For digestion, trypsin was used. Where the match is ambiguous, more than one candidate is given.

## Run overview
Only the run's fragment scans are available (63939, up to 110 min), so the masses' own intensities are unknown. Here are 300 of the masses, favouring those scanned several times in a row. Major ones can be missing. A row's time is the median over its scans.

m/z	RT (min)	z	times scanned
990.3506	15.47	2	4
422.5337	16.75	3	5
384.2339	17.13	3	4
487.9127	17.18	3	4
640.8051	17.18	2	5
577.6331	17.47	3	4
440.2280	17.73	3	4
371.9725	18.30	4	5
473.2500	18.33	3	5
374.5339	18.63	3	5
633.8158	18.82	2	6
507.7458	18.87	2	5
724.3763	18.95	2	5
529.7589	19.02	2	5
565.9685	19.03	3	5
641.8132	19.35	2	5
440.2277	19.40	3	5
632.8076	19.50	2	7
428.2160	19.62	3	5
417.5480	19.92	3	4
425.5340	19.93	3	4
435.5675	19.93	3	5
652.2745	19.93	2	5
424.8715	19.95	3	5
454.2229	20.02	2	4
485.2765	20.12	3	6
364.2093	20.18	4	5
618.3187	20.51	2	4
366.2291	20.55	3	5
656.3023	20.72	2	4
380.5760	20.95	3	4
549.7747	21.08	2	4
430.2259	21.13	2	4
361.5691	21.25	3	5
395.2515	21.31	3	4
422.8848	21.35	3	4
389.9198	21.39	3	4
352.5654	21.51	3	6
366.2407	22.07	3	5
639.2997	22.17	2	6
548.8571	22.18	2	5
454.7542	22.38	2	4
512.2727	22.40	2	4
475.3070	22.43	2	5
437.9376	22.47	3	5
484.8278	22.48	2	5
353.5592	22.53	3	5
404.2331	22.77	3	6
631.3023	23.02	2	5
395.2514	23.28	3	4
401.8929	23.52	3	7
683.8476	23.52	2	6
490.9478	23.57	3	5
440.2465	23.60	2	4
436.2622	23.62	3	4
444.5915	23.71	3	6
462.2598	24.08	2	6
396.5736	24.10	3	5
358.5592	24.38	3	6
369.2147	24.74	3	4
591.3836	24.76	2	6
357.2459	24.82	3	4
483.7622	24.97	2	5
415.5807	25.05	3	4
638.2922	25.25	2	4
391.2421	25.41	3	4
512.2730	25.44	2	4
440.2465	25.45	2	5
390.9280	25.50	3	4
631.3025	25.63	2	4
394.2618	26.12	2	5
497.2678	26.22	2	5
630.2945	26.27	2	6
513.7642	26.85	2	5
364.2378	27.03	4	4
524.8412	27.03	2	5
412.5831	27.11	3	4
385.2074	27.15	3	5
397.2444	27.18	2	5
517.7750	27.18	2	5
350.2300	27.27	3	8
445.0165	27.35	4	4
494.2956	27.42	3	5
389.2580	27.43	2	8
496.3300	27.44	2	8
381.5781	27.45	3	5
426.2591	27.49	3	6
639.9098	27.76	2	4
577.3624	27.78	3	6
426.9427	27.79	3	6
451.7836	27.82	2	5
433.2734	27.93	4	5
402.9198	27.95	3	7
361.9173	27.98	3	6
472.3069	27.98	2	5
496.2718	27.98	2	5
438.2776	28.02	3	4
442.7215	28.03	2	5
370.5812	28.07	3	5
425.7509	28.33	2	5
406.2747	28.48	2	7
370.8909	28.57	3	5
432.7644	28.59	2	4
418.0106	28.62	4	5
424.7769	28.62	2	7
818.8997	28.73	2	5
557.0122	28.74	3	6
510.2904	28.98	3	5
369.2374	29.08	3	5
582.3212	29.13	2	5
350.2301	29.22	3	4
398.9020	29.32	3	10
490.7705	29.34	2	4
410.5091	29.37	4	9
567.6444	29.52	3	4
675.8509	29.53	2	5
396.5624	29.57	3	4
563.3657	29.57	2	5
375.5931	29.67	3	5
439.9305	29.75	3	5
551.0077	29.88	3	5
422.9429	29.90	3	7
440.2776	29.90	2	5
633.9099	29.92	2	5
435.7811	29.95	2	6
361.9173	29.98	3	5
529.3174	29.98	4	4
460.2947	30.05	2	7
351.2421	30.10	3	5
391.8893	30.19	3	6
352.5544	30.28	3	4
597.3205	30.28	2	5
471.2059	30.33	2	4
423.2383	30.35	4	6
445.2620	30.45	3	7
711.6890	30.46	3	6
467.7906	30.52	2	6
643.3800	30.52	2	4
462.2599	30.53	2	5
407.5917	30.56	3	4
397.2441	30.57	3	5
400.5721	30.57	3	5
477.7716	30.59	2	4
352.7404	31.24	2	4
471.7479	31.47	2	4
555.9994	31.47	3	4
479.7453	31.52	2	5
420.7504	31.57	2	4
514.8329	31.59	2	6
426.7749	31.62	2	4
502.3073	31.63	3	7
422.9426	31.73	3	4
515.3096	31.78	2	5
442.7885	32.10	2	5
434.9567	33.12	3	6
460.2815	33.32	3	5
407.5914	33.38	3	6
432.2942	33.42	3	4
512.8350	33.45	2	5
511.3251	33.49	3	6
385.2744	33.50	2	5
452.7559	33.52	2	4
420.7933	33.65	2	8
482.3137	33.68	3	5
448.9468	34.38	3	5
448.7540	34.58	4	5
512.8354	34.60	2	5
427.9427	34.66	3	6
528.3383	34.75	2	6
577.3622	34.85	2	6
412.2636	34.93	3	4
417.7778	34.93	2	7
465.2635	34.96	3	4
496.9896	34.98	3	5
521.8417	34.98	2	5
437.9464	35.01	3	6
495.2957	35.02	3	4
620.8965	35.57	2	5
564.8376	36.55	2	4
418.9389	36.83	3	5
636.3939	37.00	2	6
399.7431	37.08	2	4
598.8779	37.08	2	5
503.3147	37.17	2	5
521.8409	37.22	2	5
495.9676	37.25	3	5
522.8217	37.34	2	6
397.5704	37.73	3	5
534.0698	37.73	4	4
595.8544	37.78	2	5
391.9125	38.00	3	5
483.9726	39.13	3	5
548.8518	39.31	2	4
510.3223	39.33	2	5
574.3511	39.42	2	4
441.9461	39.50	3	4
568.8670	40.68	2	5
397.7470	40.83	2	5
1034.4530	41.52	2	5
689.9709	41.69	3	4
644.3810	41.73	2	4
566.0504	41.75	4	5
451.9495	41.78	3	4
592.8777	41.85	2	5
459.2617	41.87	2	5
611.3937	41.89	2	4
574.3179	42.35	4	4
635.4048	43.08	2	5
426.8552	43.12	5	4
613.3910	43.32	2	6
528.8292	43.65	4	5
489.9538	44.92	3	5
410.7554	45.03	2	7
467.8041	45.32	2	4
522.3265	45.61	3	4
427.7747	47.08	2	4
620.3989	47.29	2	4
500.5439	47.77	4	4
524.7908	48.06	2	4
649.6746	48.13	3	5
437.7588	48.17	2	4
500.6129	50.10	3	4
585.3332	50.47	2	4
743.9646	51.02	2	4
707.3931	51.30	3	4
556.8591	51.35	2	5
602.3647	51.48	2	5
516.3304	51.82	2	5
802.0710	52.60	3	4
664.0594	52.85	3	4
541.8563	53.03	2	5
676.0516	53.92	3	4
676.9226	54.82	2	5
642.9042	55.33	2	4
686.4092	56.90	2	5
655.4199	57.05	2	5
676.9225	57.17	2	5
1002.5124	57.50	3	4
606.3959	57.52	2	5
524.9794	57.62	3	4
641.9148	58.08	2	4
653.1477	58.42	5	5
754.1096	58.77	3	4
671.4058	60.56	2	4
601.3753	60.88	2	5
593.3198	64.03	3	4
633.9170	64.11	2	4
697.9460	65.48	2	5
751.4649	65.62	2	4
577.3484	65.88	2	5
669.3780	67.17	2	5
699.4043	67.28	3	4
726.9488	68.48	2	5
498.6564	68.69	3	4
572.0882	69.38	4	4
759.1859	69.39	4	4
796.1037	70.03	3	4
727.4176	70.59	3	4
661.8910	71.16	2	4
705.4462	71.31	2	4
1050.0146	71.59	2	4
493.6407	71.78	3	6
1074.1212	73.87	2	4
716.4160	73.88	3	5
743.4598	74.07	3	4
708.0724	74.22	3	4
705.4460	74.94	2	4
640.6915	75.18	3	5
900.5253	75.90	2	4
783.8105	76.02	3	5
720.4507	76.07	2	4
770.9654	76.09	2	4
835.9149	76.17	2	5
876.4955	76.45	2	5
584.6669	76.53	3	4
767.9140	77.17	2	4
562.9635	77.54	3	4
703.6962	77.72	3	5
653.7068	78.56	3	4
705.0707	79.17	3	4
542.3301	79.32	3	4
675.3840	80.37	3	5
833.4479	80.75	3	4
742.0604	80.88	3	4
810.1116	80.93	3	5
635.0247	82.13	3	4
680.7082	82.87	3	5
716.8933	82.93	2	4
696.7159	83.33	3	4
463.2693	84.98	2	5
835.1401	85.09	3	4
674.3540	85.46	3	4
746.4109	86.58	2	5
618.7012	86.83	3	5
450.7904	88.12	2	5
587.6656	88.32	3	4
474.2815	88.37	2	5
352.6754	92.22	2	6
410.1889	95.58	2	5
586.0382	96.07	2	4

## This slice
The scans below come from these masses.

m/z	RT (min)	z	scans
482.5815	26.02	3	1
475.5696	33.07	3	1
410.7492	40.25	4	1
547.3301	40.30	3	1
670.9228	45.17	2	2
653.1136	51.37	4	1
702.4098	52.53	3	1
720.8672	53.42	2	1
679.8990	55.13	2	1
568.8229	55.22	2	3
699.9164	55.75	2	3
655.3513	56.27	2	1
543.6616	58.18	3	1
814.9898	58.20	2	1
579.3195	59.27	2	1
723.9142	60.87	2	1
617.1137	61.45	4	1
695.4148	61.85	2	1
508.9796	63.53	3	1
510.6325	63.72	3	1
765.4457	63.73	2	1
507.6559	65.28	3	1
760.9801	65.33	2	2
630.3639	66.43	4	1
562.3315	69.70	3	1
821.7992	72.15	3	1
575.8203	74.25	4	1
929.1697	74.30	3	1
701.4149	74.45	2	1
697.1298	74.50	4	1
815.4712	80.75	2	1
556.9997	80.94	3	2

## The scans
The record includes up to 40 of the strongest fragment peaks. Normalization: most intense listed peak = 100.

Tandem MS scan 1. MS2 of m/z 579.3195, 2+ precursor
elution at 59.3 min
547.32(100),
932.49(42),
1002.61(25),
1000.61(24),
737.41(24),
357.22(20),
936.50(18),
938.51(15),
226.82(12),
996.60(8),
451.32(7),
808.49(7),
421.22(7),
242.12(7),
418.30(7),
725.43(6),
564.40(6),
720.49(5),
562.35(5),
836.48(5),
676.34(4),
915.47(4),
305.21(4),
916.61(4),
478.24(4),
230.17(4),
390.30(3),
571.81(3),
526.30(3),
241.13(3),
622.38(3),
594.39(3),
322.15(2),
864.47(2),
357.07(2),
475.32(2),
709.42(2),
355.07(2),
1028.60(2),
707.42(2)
Ions assigned: 322.15 (y2+), 421.22 (y3+), 418.30 (b1+), 475.32 (b2+), 622.38 (b3+), 737.41 (b4+), 836.48 (b5+), 357.22 (y3-CH4SO+), 676.34 (y6-CH4SO+), 390.30 (a1+), 594.39 (a3+), 709.42 (a4+), 808.49 (a5+), 547.32 (prec-CH4SO++), 305.21 (whole tag)
Leading candidate: [TMTpro]-IGFDVM[Oxidation]R
Match probability: 0.90

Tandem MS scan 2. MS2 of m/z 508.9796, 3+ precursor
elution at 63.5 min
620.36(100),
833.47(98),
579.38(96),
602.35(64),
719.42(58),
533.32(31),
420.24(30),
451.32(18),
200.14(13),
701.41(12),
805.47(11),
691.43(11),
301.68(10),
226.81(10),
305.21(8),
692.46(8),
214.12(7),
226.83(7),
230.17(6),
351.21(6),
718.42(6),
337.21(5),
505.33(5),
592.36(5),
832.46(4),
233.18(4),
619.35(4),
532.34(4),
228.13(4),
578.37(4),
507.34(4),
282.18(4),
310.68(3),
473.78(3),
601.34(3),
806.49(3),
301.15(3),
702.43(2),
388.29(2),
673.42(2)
Ions assigned: 451.32 (y1+), 579.38 (y3+), 692.46 (y4+), 420.24 (b1+), 533.32 (b2+), 620.36 (b3+), 719.42 (b4+), 833.47 (b5+), 602.35 (b3-H2O+), 701.41 (b4-H2O+), 505.33 (a2+), 592.36 (a3+), 691.43 (a4+), 805.47 (a5+), 200.14 (internal NI-CO), 214.12 (internal VN), 228.13 (internal NI), 301.15 (internal SVN), 305.21 (whole tag)
Leading candidate: [TMTpro]-DISVNIAGK[TMTpro]
Match probability: 0.99

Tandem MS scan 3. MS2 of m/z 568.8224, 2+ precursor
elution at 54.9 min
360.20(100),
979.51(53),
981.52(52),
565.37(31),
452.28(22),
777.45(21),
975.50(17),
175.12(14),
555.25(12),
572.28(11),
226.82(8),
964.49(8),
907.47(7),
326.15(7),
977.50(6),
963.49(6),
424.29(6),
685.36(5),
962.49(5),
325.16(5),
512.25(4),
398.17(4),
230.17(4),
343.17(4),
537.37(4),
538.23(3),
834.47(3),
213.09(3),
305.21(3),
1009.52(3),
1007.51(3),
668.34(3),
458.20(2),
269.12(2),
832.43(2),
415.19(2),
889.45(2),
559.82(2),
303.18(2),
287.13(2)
Ions assigned: 175.12 (y1+), 303.18 (y2+), 360.20 (y3+), 572.28 (y5+), 685.36 (y6+), 452.28 (b1+), 565.37 (b2+), 777.45 (b4+), 834.47 (b5+), 343.17 (y3-NH3+), 458.20 (y4-NH3+), 555.25 (y5-NH3+), 668.34 (y6-NH3+), 424.29 (a1+), 537.37 (a2+), 559.82 (prec-H2O++), 213.09 (internal PD), 398.17 (internal PDGQ), 305.21 (whole tag)
Leading candidate: [TMTpro]-FLPDGQR
Match probability: 0.99

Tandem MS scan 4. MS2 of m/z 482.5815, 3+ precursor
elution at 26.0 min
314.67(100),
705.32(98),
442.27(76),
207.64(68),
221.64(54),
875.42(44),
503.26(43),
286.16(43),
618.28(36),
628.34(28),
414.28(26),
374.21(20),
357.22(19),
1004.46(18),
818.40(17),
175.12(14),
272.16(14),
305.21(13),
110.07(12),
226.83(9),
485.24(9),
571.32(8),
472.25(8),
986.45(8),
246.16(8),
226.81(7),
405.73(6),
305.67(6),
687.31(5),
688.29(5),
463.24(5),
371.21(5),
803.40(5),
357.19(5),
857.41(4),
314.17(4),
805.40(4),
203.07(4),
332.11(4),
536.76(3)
Ions assigned: 175.12 (y1+), 246.16 (y2+), 374.21 (y3+), 503.26 (y4+), 618.28 (y5+), 705.32 (y6+), 818.40 (y7+), 875.42 (y8+), 1004.46 (y9+), 442.27 (b1+), 221.64 (b1++), 571.32 (b2+), 286.16 (b2++), 628.34 (b3+), 314.67 (b3++), 371.21 (b4++), 472.25 (b6++), 536.76 (b7++), 357.19 (y3-NH3+), 485.24 (y4-H2O+), 687.31 (y6-H2O+), 688.29 (y6-NH3+), 857.41 (y8-H2O+), 986.45 (y9-H2O+), 305.67 (b3-H2O++), 405.73 (b5-H2O++), 463.24 (b6-H2O++), 414.28 (a1+), 203.07 (internal SD), 332.11 (internal SDE), 110.07 (imm H), 305.21 (whole tag)
Leading candidate: [TMTpro]-HEGLSDEQAR
Match probability: 0.99

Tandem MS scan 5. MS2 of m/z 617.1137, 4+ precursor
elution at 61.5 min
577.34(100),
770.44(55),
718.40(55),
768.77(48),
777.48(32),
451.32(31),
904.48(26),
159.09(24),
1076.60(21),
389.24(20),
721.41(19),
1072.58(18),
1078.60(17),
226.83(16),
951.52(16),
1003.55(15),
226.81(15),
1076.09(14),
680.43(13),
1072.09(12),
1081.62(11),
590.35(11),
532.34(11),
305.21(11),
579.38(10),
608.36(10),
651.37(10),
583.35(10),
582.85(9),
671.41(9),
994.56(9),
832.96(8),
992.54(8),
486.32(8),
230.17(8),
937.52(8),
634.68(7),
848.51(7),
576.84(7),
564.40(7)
Ions assigned: 451.32 (y1+), 564.40 (y2+), 582.85 (y7++), 832.96 (y12++), 486.32 (b6++), 651.37 (b9++), 951.52 (b14++), 634.68 (b14+++), 937.52 (y14-H2O++), 994.56 (y15-NH3++), 671.41 (b3-NH3+), 770.44 (b11-NH3++), 305.21 (whole tag), 583.35 (y7++ isotope)
Leading candidate: [TMTpro]-RLNLAVTNDRVESELK[TMTpro]
Match probability: 0.80
Runners-up: other [0.20]

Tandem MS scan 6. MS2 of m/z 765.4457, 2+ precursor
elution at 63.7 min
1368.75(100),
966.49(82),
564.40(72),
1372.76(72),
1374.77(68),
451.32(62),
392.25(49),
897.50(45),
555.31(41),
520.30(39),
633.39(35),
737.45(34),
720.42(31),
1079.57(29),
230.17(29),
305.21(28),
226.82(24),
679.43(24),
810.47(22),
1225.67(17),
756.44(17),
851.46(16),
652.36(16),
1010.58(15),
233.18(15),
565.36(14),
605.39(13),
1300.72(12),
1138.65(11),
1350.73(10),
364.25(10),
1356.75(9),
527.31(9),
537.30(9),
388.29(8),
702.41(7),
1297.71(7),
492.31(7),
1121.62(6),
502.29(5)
Ions assigned: 451.32 (y1+), 564.40 (y2+), 679.43 (y3+), 810.47 (y4+), 897.50 (y5+), 1010.58 (y6+), 1138.65 (y7+), 392.25 (b1+), 520.30 (b2+), 633.39 (b3+), 720.42 (b4+), 851.46 (b5+), 966.49 (b6+), 1079.57 (b7+), 1121.62 (y7-NH3+), 502.29 (b2-H2O+), 702.41 (b4-H2O+), 364.25 (a1+), 492.31 (a2+), 605.39 (a3+), 756.44 (prec-H2O++), 305.21 (whole tag)
Leading candidate: [TMTpro]-SQLSMDLK[TMTpro]
Match probability: 0.99

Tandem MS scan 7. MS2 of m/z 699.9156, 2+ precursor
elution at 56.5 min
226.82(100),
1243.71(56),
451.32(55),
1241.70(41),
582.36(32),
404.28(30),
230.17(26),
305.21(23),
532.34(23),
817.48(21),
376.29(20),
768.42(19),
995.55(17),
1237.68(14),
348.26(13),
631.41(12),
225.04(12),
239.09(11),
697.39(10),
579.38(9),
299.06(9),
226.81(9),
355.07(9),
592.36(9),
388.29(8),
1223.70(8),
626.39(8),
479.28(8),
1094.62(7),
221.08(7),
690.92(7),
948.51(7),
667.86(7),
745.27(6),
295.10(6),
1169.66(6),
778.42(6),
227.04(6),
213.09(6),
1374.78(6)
Ions assigned: 451.32 (y1+), 582.36 (y2+), 697.39 (y3+), 768.42 (y4+), 995.55 (y6+), 404.28 (b1+), 532.34 (b2+), 631.41 (b3+), 817.48 (b5+), 948.51 (b6+), 376.29 (a1+), 305.21 (whole tag)
Leading candidate: [TMTpro]-VQVADMK[TMTpro]
Match probability: 0.99

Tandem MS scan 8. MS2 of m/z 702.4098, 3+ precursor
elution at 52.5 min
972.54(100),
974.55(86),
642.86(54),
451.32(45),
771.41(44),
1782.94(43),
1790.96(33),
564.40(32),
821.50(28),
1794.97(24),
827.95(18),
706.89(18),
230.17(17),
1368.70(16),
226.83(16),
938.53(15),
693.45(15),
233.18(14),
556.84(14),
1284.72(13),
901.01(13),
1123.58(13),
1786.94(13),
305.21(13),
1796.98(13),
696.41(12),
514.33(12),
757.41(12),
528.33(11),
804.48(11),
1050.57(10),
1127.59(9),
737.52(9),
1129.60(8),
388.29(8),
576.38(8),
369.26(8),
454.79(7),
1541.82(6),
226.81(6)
Ions assigned: 451.32 (y1+), 564.40 (y2+), 693.45 (y3+), 821.50 (y4+), 1050.57 (y7+), 1368.70 (y11+), 737.52 (b1+), 369.26 (b1++), 454.79 (b4++), 528.33 (b5++), 556.84 (b6++), 1284.72 (b8+), 642.86 (b8++), 706.89 (b9++), 1541.82 (b10+), 771.41 (b10++), 827.95 (b11++), 804.48 (y4-NH3+), 696.41 (prec-H2O+++), 305.21 (whole tag)
Leading candidate: [TMTpro]-K[TMTpro]GGGFGGDQELK[TMTpro]
Match probability: 0.99

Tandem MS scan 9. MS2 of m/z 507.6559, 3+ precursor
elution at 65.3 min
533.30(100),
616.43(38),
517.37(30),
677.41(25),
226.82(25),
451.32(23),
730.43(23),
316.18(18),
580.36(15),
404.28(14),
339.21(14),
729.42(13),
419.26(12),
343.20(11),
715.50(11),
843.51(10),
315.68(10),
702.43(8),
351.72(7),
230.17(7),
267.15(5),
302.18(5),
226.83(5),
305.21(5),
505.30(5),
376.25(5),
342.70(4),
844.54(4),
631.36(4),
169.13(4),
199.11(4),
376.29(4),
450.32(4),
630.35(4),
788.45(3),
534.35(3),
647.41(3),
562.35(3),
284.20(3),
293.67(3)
Ions assigned: 451.32 (y1+), 580.36 (y2+), 677.41 (y3+), 339.21 (y3++), 404.28 (b1+), 517.37 (b2+), 616.43 (b3+), 715.50 (b4+), 562.35 (y2-H2O+), 788.45 (y4-H2O+), 376.29 (a1+), 305.21 (whole tag)
Leading candidate: [TMTpro]-VIVVEPEK[TMTpro]
Match probability: 0.99

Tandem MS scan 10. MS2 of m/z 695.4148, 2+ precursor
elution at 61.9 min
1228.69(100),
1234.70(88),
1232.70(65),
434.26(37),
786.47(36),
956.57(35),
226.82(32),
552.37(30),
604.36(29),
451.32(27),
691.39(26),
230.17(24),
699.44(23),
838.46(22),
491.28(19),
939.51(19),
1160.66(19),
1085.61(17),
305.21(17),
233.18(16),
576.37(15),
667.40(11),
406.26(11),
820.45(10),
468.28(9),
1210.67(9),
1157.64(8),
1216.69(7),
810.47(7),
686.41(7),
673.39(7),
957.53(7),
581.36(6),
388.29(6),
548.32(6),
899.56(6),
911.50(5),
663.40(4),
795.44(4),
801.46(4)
Ions assigned: 451.32 (y1+), 552.37 (y2+), 699.44 (y3+), 786.47 (y4+), 899.56 (y5+), 956.57 (y6+), 434.26 (b1+), 491.28 (b2+), 604.36 (b3+), 691.39 (b4+), 838.46 (b5+), 939.51 (b6+), 673.39 (b4-H2O+), 820.45 (b5-H2O+), 406.26 (a1+), 576.37 (a3+), 663.40 (a4+), 810.47 (a5+), 686.41 (prec-H2O++), 305.21 (whole tag)
Leading candidate: [TMTpro]-EGLSFTK[TMTpro]
Match probability: 0.99

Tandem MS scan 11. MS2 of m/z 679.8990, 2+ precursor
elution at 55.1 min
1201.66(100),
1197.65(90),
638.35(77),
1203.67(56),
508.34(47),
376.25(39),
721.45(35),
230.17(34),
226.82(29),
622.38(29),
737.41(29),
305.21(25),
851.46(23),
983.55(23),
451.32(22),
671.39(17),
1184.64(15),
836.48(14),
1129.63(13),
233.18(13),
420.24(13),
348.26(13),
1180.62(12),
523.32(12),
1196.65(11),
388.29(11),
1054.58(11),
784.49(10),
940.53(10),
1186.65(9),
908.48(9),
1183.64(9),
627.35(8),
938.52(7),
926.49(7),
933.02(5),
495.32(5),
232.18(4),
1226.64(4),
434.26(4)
Ions assigned: 451.32 (y1+), 508.34 (y2+), 622.38 (y3+), 721.45 (y4+), 836.48 (y5+), 983.55 (y6+), 376.25 (b1+), 523.32 (b2+), 638.35 (b3+), 737.41 (b4+), 851.46 (b5+), 908.48 (b6+), 348.26 (a1+), 495.32 (a2+), 671.39 (prec-NH3++), 305.21 (whole tag)
Leading candidate: [TMTpro]-AFDVNGK[TMTpro]
Match probability: 0.99

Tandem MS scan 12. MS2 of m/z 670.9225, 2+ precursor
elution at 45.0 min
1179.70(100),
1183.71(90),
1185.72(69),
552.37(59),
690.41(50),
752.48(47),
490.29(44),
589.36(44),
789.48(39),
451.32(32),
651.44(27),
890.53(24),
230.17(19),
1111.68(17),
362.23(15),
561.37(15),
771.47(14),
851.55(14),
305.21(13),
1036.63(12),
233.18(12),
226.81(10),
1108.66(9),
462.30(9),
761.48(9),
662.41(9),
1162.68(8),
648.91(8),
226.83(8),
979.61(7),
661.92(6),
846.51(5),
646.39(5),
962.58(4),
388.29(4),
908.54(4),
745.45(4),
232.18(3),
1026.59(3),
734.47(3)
Ions assigned: 451.32 (y1+), 552.37 (y2+), 651.44 (y3+), 752.48 (y4+), 851.55 (y5+), 979.61 (y6+), 362.23 (b1+), 490.29 (b2+), 589.36 (b3+), 690.41 (b4+), 789.48 (b5+), 890.53 (b6+), 734.47 (y4-H2O+), 962.58 (y6-NH3+), 771.47 (b5-H2O+), 462.30 (a2+), 561.37 (a3+), 761.48 (a5+), 661.92 (prec-H2O++), 662.41 (prec-NH3++), 305.21 (whole tag)
Leading candidate: [TMTpro]-GQVTVTK[TMTpro]
Match probability: 0.99

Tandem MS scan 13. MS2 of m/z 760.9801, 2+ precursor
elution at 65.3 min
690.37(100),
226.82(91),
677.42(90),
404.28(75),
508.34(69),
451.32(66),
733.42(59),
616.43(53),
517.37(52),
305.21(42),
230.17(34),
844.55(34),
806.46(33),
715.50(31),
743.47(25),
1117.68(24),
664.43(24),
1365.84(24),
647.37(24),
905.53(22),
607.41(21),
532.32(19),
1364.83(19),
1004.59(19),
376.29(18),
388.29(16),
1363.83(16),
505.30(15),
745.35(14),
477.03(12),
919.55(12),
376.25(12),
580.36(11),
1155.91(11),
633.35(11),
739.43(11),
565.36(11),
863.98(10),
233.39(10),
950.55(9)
Same neutral mass as scan 9, in a different charge state and at about the same time. The peaks in common include scan 9's b1+, b2+, b3+, b4+, y1+, y2+ and y3+.
Ions assigned: 451.32 (y1+), 580.36 (y2+), 677.42 (y3+), 806.46 (y4+), 905.53 (y5+), 1004.59 (y6+), 1117.68 (y7+), 404.28 (b1+), 517.37 (b2+), 616.43 (b3+), 715.50 (b4+), 844.55 (b5+), 376.29 (a1+), 305.21 (whole tag)
Leading candidate: [TMTpro]-VIVVEPEK[TMTpro]
Match probability: 0.99

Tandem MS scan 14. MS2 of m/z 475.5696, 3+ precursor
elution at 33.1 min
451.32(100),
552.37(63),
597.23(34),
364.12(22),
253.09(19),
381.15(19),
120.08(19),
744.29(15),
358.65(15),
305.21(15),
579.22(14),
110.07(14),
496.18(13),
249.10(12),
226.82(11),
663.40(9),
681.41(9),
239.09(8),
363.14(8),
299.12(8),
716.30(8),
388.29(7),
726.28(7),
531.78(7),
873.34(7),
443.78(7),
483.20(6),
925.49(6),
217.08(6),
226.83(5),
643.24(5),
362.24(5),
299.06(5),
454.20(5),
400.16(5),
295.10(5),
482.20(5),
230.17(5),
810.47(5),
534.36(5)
Ions assigned: 451.32 (y1+), 552.37 (y2+), 681.41 (y3+), 217.08 (b2+), 482.20 (b4+), 597.23 (b5+), 299.12 (b5++), 744.29 (b6+), 873.34 (b7+), 534.36 (y2-H2O+), 663.40 (y3-H2O+), 810.47 (y4-H2O+), 925.49 (y5-H2O+), 531.78 (y6-H2O++), 579.22 (b5-H2O+), 726.28 (b6-H2O+), 454.20 (a4+), 716.30 (a6+), 253.09 (internal HD), 381.15 (internal DQH), 400.16 (internal HDF), 496.18 (internal DQHD), 110.07 (imm H), 120.08 (imm F), 305.21 (whole tag)
Leading candidate: TDQHDFETK[TMTpro]
Match probability: 0.99

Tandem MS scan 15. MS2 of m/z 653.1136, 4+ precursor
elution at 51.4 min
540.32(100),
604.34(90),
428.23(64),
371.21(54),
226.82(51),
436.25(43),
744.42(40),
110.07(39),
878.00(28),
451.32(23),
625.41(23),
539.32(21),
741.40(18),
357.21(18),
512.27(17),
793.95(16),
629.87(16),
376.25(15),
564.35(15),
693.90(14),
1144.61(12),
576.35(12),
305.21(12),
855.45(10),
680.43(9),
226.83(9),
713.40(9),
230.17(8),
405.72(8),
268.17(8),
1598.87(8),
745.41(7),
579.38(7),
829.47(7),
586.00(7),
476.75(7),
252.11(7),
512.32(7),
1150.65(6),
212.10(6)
Ions assigned: 451.32 (y1+), 564.35 (y4++), 629.87 (y5++), 693.90 (y6++), 744.42 (y7++), 793.95 (y8++), 829.47 (y9++), 878.00 (y10++), 436.25 (b1+), 604.34 (b3+), 741.40 (b4+), 371.21 (b4++), 855.45 (b5+), 428.23 (b5++), 476.75 (b6++), 512.27 (b7++), 576.35 (a3+), 713.40 (a4+), 212.10 (internal NP), 252.11 (internal HN), 268.17 (internal PAV), 110.07 (imm H), 305.21 (whole tag)
Leading candidate: [TMTpro]-MPAHNPAVTQMDEK[TMTpro]K[TMTpro]
Match probability: 0.99

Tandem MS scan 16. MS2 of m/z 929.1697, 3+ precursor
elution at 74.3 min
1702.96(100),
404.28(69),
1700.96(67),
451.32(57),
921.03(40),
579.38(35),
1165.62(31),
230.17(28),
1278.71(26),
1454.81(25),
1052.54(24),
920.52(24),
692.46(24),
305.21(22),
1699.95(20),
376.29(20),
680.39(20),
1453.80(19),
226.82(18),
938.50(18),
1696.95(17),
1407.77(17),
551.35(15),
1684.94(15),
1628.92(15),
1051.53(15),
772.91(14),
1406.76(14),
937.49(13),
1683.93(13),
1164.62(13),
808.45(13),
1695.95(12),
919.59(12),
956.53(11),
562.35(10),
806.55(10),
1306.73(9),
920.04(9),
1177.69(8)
Ions assigned: 451.32 (y1+), 956.53 (y5+), 772.91 (b8++), 562.35 (y2-H2O+), 305.21 (whole tag)
Leading candidate: [TMTpro]-GQTDK[TMTpro]QYDWVTQFEK[TMTpro]
Match probability: 0.60
Runners-up: other [0.40]
Further peaks fit a co-eluting peptide: [TMTpro]-VFEQENLLQK[TMTpro], charge 2, m/z 928.54; its peaks: 551.35 (b2+), 579.38 (y2+), 680.39 (b3+), 692.46 (y3+), 808.45 (b4+), 919.59 (y5+), 937.49 (b5+), 1051.53 (b6+), 1164.62 (b7+)

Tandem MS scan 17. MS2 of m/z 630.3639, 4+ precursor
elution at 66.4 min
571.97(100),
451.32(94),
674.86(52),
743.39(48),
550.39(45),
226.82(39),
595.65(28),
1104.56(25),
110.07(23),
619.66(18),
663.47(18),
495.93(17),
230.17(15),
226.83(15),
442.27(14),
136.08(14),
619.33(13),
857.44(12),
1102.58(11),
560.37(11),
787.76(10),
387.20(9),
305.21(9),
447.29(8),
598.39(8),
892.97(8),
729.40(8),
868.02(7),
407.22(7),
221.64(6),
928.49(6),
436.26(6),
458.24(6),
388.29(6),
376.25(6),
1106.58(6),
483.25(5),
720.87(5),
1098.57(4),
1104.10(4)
Ions assigned: 451.32 (y1+), 550.39 (y2+), 663.47 (y3+), 436.26 (b1+), 674.86 (b9++), 743.39 (b10++), 495.93 (b10+++), 857.44 (b12++), 571.97 (b12+++), 892.97 (b13++), 595.65 (b13+++), 928.49 (b14++), 619.33 (b14+++), 110.07 (imm H), 305.21 (whole tag), 619.66 (b14+++ isotope)
Leading candidate: [TMTpro]-MLTQGERVEHIDAALVK[TMTpro]
Match probability: 0.99

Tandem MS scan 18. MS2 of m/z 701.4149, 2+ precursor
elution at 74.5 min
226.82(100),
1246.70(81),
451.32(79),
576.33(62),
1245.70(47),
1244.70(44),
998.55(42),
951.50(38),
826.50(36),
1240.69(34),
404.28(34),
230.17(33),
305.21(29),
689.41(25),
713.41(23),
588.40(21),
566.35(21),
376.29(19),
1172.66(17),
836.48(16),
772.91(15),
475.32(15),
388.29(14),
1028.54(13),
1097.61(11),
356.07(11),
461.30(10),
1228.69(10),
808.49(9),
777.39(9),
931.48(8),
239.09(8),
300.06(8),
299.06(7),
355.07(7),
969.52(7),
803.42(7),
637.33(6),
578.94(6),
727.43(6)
Ions assigned: 451.32 (y1+), 566.35 (y2+), 713.41 (y3+), 826.50 (y4+), 998.55 (y6+), 404.28 (b1+), 461.30 (b2+), 576.33 (b3+), 689.41 (b4+), 836.48 (b5+), 951.50 (b6+), 808.49 (y4-H2O+), 376.29 (a1+), 305.21 (whole tag)
Leading candidate: [TMTpro]-VGDLFDK[TMTpro]
Match probability: 0.99

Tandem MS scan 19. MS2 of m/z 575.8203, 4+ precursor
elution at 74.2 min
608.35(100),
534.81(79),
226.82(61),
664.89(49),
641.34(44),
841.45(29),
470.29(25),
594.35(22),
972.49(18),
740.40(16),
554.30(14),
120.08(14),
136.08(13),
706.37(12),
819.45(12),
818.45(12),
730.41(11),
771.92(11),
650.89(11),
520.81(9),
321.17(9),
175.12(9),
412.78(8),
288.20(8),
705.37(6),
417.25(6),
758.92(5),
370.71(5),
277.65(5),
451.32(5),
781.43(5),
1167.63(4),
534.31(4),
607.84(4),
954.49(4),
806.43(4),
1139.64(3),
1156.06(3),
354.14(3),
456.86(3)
Ions assigned: 175.12 (y1+), 288.20 (y2+), 417.25 (y3+), 554.30 (y4+), 277.65 (y4++), 641.34 (y5+), 321.17 (y5++), 740.40 (y6+), 370.71 (y6++), 841.45 (y7+), 972.49 (y8+), 412.78 (b2++), 470.29 (b3++), 534.81 (b4++), 608.35 (b5++), 664.89 (b6++), 730.41 (b7++), 954.49 (y8-H2O+), 771.92 (b8-H2O++), 354.14 (internal SHE), 120.08 (imm F)
Leading candidate: [TMTpro]-SK[TMTpro]DEFLMTVSHELR
Match probability: 0.99

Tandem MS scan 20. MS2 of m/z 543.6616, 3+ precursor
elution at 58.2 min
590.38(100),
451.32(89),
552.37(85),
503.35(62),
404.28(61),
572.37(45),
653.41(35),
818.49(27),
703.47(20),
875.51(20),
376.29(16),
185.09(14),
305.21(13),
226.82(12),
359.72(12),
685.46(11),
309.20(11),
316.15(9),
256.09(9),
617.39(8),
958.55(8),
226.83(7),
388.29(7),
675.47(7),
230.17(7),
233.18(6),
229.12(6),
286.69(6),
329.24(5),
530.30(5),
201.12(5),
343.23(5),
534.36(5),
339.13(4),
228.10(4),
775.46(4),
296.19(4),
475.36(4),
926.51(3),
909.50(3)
Ions assigned: 451.32 (y1+), 552.37 (y2+), 653.41 (y3+), 926.51 (y6+), 404.28 (b1+), 503.35 (b2+), 590.38 (b3+), 703.47 (b4+), 818.49 (b5+), 875.51 (b6+), 534.36 (y2-H2O+), 572.37 (b3-H2O+), 685.46 (b4-H2O+), 958.55 (b7-H2O+), 376.29 (a1+), 475.36 (a2+), 675.47 (a4+), 201.12 (internal SI), 229.12 (internal ID), 316.15 (internal SID), 305.21 (whole tag)
Leading candidate: [TMTpro]-VVSIDGTTTK[TMTpro]
Match probability: 0.99

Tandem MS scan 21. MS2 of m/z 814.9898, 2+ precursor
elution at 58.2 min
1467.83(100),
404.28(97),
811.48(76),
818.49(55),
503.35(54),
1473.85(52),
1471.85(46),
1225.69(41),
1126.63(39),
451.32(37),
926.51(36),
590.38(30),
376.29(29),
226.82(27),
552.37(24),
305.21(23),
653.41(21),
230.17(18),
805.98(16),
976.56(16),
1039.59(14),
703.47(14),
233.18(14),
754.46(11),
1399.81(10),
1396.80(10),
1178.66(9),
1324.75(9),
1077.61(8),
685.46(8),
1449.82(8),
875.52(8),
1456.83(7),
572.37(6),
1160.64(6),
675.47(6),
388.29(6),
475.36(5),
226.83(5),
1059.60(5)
The same neutral mass as scan 20, in a different charge state and at about the same time. Recurring here: that scan's b3+, b4+, b5+, b6+, y1+, y2+, y3+ and y6+.
Ions assigned: 451.32 (y1+), 552.37 (y2+), 653.41 (y3+), 754.46 (y4+), 811.48 (y5+), 926.51 (y6+), 1039.59 (y7+), 1126.63 (y8+), 1225.69 (y9+), 404.28 (b1+), 503.35 (b2+), 590.38 (b3+), 703.47 (b4+), 818.49 (b5+), 875.52 (b6+), 976.56 (b7+), 1077.61 (b8+), 1178.66 (b9+), 572.37 (b3-H2O+), 685.46 (b4-H2O+), 1059.60 (b8-H2O+), 1160.64 (b9-H2O+), 376.29 (a1+), 475.36 (a2+), 675.47 (a4+), 805.98 (prec-H2O++), 305.21 (whole tag)
Leading candidate: [TMTpro]-VVSIDGTTTK[TMTpro]
Match probability: 0.99

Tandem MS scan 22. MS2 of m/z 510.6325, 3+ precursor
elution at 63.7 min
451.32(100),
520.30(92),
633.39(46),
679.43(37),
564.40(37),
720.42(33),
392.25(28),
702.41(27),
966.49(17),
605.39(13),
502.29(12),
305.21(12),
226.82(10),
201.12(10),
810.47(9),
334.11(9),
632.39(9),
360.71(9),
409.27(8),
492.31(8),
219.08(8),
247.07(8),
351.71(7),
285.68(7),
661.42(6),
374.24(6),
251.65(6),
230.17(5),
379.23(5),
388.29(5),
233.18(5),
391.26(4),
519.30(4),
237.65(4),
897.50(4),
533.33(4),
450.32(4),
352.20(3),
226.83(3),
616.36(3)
Same neutral mass as scan 6, in a different charge state and at about the same time. The peaks in common include that scan's b3+, b4+, b6+, y1+, y2+, y3+, y4+ and y5+.
Ions assigned: 451.32 (y1+), 564.40 (y2+), 679.43 (y3+), 810.47 (y4+), 897.50 (y5+), 392.25 (b1+), 520.30 (b2+), 633.39 (b3+), 720.42 (b4+), 966.49 (b6+), 661.42 (y3-H2O+), 502.29 (b2-H2O+), 616.36 (b3-NH3+), 702.41 (b4-H2O+), 492.31 (a2+), 605.39 (a3+), 201.12 (internal LS), 219.08 (internal SM), 247.07 (internal MD), 334.11 (internal SMD), 305.21 (whole tag)
Leading candidate: [TMTpro]-SQLSMDLK[TMTpro]
Match probability: 0.99

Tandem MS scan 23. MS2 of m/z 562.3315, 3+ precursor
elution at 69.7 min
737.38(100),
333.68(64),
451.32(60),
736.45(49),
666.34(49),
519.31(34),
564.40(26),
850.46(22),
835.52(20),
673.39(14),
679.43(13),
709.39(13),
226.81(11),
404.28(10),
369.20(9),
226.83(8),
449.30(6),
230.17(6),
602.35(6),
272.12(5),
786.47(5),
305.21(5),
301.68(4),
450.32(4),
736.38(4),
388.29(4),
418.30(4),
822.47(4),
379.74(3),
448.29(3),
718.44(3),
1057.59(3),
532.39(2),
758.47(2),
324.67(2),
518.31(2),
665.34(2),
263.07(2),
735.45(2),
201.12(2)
Ions assigned: 451.32 (y1+), 564.40 (y2+), 679.43 (y3+), 736.45 (y4+), 835.52 (y5+), 404.28 (b1+), 519.31 (b2+), 666.34 (b3+), 737.38 (b4+), 850.46 (b5+), 718.44 (y4-H2O+), 602.35 (b3-CH4SO+), 673.39 (b4-CH4SO+), 786.47 (b5-CH4SO+), 709.39 (a4+), 822.47 (a5+), 263.07 (internal DM[Oxidation]), 272.12 (internal VGD), 305.21 (whole tag)
Leading candidate: [TMTpro]-VDM[Oxidation]ALVGDIK[TMTpro]
Match probability: 0.99

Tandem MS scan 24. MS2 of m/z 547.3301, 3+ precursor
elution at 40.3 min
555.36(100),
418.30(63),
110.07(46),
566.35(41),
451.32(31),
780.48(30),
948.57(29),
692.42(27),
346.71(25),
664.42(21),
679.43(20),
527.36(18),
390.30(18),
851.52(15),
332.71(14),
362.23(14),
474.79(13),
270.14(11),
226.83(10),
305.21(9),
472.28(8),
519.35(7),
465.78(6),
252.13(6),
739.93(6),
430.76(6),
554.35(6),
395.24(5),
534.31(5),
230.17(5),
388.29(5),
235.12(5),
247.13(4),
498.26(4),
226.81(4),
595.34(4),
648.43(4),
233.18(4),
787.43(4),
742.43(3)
Ions assigned: 451.32 (y1+), 566.35 (y2+), 679.43 (y3+), 780.48 (y4+), 851.52 (y5+), 948.57 (y6+), 474.79 (y6++), 418.30 (b1+), 555.36 (b2+), 692.42 (b3+), 346.71 (b3++), 395.24 (b4++), 430.76 (b5++), 595.34 (b8++), 465.78 (y6-H2O++), 534.31 (y7-H2O++), 472.28 (b6-H2O++), 390.30 (a1+), 527.36 (a2+), 664.42 (a3+), 235.12 (internal HP), 252.13 (internal PAT-H2O), 270.14 (internal PAT), 498.26 (internal PATLD), 110.07 (imm H), 305.21 (whole tag)
Leading candidate: [TMTpro]-IHHPATLDK[TMTpro]
Match probability: 0.99

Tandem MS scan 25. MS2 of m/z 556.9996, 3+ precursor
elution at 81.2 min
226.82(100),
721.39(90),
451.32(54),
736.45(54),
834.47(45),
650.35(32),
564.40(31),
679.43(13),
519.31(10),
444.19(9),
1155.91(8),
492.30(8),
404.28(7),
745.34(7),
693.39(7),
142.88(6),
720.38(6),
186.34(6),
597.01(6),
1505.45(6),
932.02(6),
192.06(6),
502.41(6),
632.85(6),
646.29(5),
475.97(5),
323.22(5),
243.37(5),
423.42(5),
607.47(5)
Against scan 23, the neutral mass is about 16.00 Da lighter. The peaks in common include that scan's b1+, b2+, y1+, y2+, y3+ and y4+. Shifted by that mass: that scan's b3+ to 650.35, b4+ to 721.39, b5+ to 834.47.
Ions assigned: 451.32 (y1+), 564.40 (y2+), 679.43 (y3+), 736.45 (y4+), 404.28 (b1+), 519.31 (b2+), 650.35 (b3+), 721.39 (b4+), 834.47 (b5+), 693.39 (a4+)
Leading candidate: [TMTpro]-VDMALVGDIK[TMTpro]
Match probability: 0.99

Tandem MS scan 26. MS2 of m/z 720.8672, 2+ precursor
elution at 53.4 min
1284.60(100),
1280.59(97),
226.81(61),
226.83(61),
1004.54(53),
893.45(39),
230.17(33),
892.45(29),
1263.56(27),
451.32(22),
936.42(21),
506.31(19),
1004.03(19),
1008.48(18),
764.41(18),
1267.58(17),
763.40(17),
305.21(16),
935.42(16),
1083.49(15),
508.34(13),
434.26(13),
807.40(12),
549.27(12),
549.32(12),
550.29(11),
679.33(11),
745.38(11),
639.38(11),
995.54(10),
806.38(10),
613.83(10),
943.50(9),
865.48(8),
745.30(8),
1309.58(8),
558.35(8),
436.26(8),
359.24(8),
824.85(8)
Ions assigned: 359.24 (y3+), 506.31 (y4+), 763.40 (y6+), 892.45 (y7+), 434.26 (b1+), 549.27 (b2+), 806.38 (b4+), 935.42 (b5+), 305.21 (whole tag)
Leading candidate: [TMTpro]-EDEQEFALR
Match probability: 0.90

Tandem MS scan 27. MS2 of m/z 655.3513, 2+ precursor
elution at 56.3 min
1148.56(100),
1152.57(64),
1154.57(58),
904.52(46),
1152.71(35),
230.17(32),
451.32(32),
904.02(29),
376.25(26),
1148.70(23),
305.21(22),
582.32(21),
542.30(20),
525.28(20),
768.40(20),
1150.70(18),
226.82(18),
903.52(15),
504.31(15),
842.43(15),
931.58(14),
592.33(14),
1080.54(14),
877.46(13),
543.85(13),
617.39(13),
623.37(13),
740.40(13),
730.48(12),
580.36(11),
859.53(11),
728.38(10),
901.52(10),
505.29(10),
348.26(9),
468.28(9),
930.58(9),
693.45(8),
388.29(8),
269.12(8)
Ions assigned: 542.30 (y5+), 728.38 (y6+), 842.43 (y7+), 468.28 (b1+), 582.32 (b2+), 768.40 (b3+), 525.28 (y5-NH3+), 740.40 (a3+), 305.21 (whole tag)
Leading candidate: [TMTpro]-YNWPGNVR
Match probability: 0.90

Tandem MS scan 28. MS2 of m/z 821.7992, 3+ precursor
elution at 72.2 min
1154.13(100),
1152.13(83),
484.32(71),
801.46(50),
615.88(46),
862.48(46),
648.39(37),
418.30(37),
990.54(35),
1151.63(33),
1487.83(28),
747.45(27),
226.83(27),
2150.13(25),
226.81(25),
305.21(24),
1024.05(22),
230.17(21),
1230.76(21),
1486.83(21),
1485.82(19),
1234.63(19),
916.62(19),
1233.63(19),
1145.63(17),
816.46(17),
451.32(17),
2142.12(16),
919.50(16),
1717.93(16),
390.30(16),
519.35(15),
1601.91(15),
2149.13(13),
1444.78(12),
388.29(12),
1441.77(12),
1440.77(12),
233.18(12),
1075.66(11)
Ions assigned: 484.32 (y4+), 916.62 (y5+), 1230.76 (y7+), 615.88 (y7++), 1601.91 (y11+), 801.46 (y11++), 418.30 (b1+), 519.35 (b2+), 648.39 (b3+), 747.45 (b4+), 862.48 (b5+), 919.50 (b6+), 990.54 (b7+), 1233.63 (b9+), 390.30 (a1+), 305.21 (whole tag), 1234.63 (b9+ isotope)
Leading candidate: [TMTpro]-LTEVDGAQDQWK[TMTpro]PLVR
Match probability: 0.99

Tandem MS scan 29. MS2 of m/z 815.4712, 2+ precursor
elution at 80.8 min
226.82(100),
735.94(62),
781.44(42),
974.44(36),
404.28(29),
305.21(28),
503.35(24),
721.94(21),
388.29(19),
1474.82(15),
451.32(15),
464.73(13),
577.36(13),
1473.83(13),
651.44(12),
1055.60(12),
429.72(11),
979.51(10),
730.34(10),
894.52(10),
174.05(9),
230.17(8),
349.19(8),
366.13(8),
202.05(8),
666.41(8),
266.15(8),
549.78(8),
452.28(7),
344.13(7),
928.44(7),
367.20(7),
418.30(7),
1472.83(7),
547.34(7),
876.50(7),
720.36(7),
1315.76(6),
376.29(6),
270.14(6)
Ions assigned: 451.32 (y1+), 651.44 (y3+), 418.30 (b1+), 979.51 (b6+), 305.21 (whole tag)
Leading candidate: [TMTpro]-LMDSIDSLK[TMTpro]
Match probability: 0.35
Runners-up: [TMTpro]-MEVSEVTVK[TMTpro] [0.05]; other [0.60]
More than one peptide fits the precursor and some of the fragments.

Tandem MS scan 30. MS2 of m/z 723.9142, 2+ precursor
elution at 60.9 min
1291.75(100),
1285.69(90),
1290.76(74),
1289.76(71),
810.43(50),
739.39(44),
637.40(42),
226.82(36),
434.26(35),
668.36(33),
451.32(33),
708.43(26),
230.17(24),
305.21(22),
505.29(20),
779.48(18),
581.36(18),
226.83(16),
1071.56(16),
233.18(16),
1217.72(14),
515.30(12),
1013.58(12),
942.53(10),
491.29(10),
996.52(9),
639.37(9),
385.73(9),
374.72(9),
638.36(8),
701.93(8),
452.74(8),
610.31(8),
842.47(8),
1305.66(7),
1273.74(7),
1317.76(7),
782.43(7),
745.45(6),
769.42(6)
Ions assigned: 451.32 (y1+), 637.40 (y2+), 708.43 (y3+), 779.48 (y4+), 942.53 (y5+), 1013.58 (y6+), 434.26 (b1+), 505.29 (b2+), 668.36 (b3+), 739.39 (b4+), 810.43 (b5+), 996.52 (b6+), 782.43 (a5+), 305.21 (whole tag)
Leading candidate: [TMTpro]-EAYAAWK[TMTpro]
Match probability: 0.99

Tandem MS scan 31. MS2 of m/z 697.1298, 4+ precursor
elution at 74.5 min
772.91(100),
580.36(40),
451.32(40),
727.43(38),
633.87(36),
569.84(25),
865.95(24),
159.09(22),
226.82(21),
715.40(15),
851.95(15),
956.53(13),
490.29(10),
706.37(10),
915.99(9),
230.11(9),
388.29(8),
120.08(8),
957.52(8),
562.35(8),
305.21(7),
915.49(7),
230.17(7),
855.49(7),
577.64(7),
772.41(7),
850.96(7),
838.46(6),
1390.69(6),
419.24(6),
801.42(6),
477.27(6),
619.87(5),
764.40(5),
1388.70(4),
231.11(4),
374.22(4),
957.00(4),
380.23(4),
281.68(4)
Ions assigned: 451.32 (y1+), 580.36 (y2+), 727.43 (y3+), 855.49 (y4+), 956.53 (y5+), 490.29 (b2+), 706.37 (b4+), 569.84 (b5++), 633.87 (b6++), 715.40 (b7++), 772.91 (b8++), 865.95 (b9++), 915.49 (b10++), 562.35 (y2-H2O+), 281.68 (y2-H2O++), 838.46 (y4-NH3+), 419.24 (y4-H2O++), 764.40 (b8-NH3++), 957.00 (b11-H2O++), 230.11 (internal QT), 120.08 (imm F), 159.09 (imm W), 305.21 (whole tag), 915.99 (b10++ isotope)
Leading candidate: [TMTpro]-GQTDK[TMTpro]QYDWVTQFEK[TMTpro]
Match probability: 0.99

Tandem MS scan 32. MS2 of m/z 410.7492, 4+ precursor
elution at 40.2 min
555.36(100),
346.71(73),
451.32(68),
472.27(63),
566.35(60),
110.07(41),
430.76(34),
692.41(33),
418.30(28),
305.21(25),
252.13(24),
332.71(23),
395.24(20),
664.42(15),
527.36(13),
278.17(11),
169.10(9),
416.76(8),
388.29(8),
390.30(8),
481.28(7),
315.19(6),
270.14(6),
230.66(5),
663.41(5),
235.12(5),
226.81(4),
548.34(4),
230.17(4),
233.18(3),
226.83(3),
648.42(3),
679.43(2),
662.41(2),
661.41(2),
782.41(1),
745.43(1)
Same neutral mass as scan 24, at another charge and at about the same time. Shared peaks include scan 24's b2+, b3+, b3++, b4++, b5++, y1+, y2+ and y3+.
Ions assigned: 451.32 (y1+), 566.35 (y2+), 679.43 (y3+), 418.30 (b1+), 555.36 (b2+), 692.41 (b3+), 346.71 (b3++), 395.24 (b4++), 430.76 (b5++), 481.28 (b6++), 548.34 (y2-H2O+), 472.27 (b6-H2O++), 390.30 (a1+), 527.36 (a2+), 664.42 (a3+), 169.10 (internal PA), 235.12 (internal HP), 252.13 (internal PAT-H2O), 270.14 (internal PAT), 110.07 (imm H), 305.21 (whole tag)
Leading candidate: [TMTpro]-IHHPATLDK[TMTpro]
Match probability: 0.99

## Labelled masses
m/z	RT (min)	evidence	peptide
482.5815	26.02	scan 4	[TMTpro]-HEGLSDEQAR
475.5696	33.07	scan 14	TDQHDFETK[TMTpro]
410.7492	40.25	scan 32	[TMTpro]-IHHPATLDK[TMTpro]
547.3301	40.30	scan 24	[TMTpro]-IHHPATLDK[TMTpro]
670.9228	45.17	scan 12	[TMTpro]-GQVTVTK[TMTpro]
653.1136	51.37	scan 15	[TMTpro]-MPAHNPAVTQMDEK[TMTpro]K[TMTpro]
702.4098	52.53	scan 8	[TMTpro]-K[TMTpro]GGGFGGDQELK[TMTpro]
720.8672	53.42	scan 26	[TMTpro]-EDEQEFALR
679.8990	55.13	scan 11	[TMTpro]-AFDVNGK[TMTpro]
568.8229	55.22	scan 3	[TMTpro]-FLPDGQR
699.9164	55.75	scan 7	[TMTpro]-VQVADMK[TMTpro]
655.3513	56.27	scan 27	[TMTpro]-YNWPGNVR
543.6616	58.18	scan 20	[TMTpro]-VVSIDGTTTK[TMTpro]
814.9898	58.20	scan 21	[TMTpro]-VVSIDGTTTK[TMTpro]
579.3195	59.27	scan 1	[TMTpro]-IGFDVM[Oxidation]R
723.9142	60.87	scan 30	[TMTpro]-EAYAAWK[TMTpro]
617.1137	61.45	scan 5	[TMTpro]-RLNLAVTNDRVESELK[TMTpro] (uncertain)
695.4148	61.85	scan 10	[TMTpro]-EGLSFTK[TMTpro]
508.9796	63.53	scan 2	[TMTpro]-DISVNIAGK[TMTpro]
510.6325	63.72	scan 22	[TMTpro]-SQLSMDLK[TMTpro]
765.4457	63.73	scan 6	[TMTpro]-SQLSMDLK[TMTpro]
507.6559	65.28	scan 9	[TMTpro]-VIVVEPEK[TMTpro]
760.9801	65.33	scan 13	[TMTpro]-VIVVEPEK[TMTpro]
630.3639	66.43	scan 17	[TMTpro]-MLTQGERVEHIDAALVK[TMTpro]
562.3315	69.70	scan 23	[TMTpro]-VDM[Oxidation]ALVGDIK[TMTpro]
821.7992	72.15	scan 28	[TMTpro]-LTEVDGAQDQWK[TMTpro]PLVR
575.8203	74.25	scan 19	[TMTpro]-SK[TMTpro]DEFLMTVSHELR
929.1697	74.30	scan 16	[TMTpro]-GQTDK[TMTpro]QYDWVTQFEK[TMTpro] (uncertain)
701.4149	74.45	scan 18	[TMTpro]-VGDLFDK[TMTpro]
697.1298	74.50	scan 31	[TMTpro]-GQTDK[TMTpro]QYDWVTQFEK[TMTpro]
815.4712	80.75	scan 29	[TMTpro]-LMDSIDSLK[TMTpro] (only a guess)
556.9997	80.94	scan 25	[TMTpro]-VDMALVGDIK[TMTpro]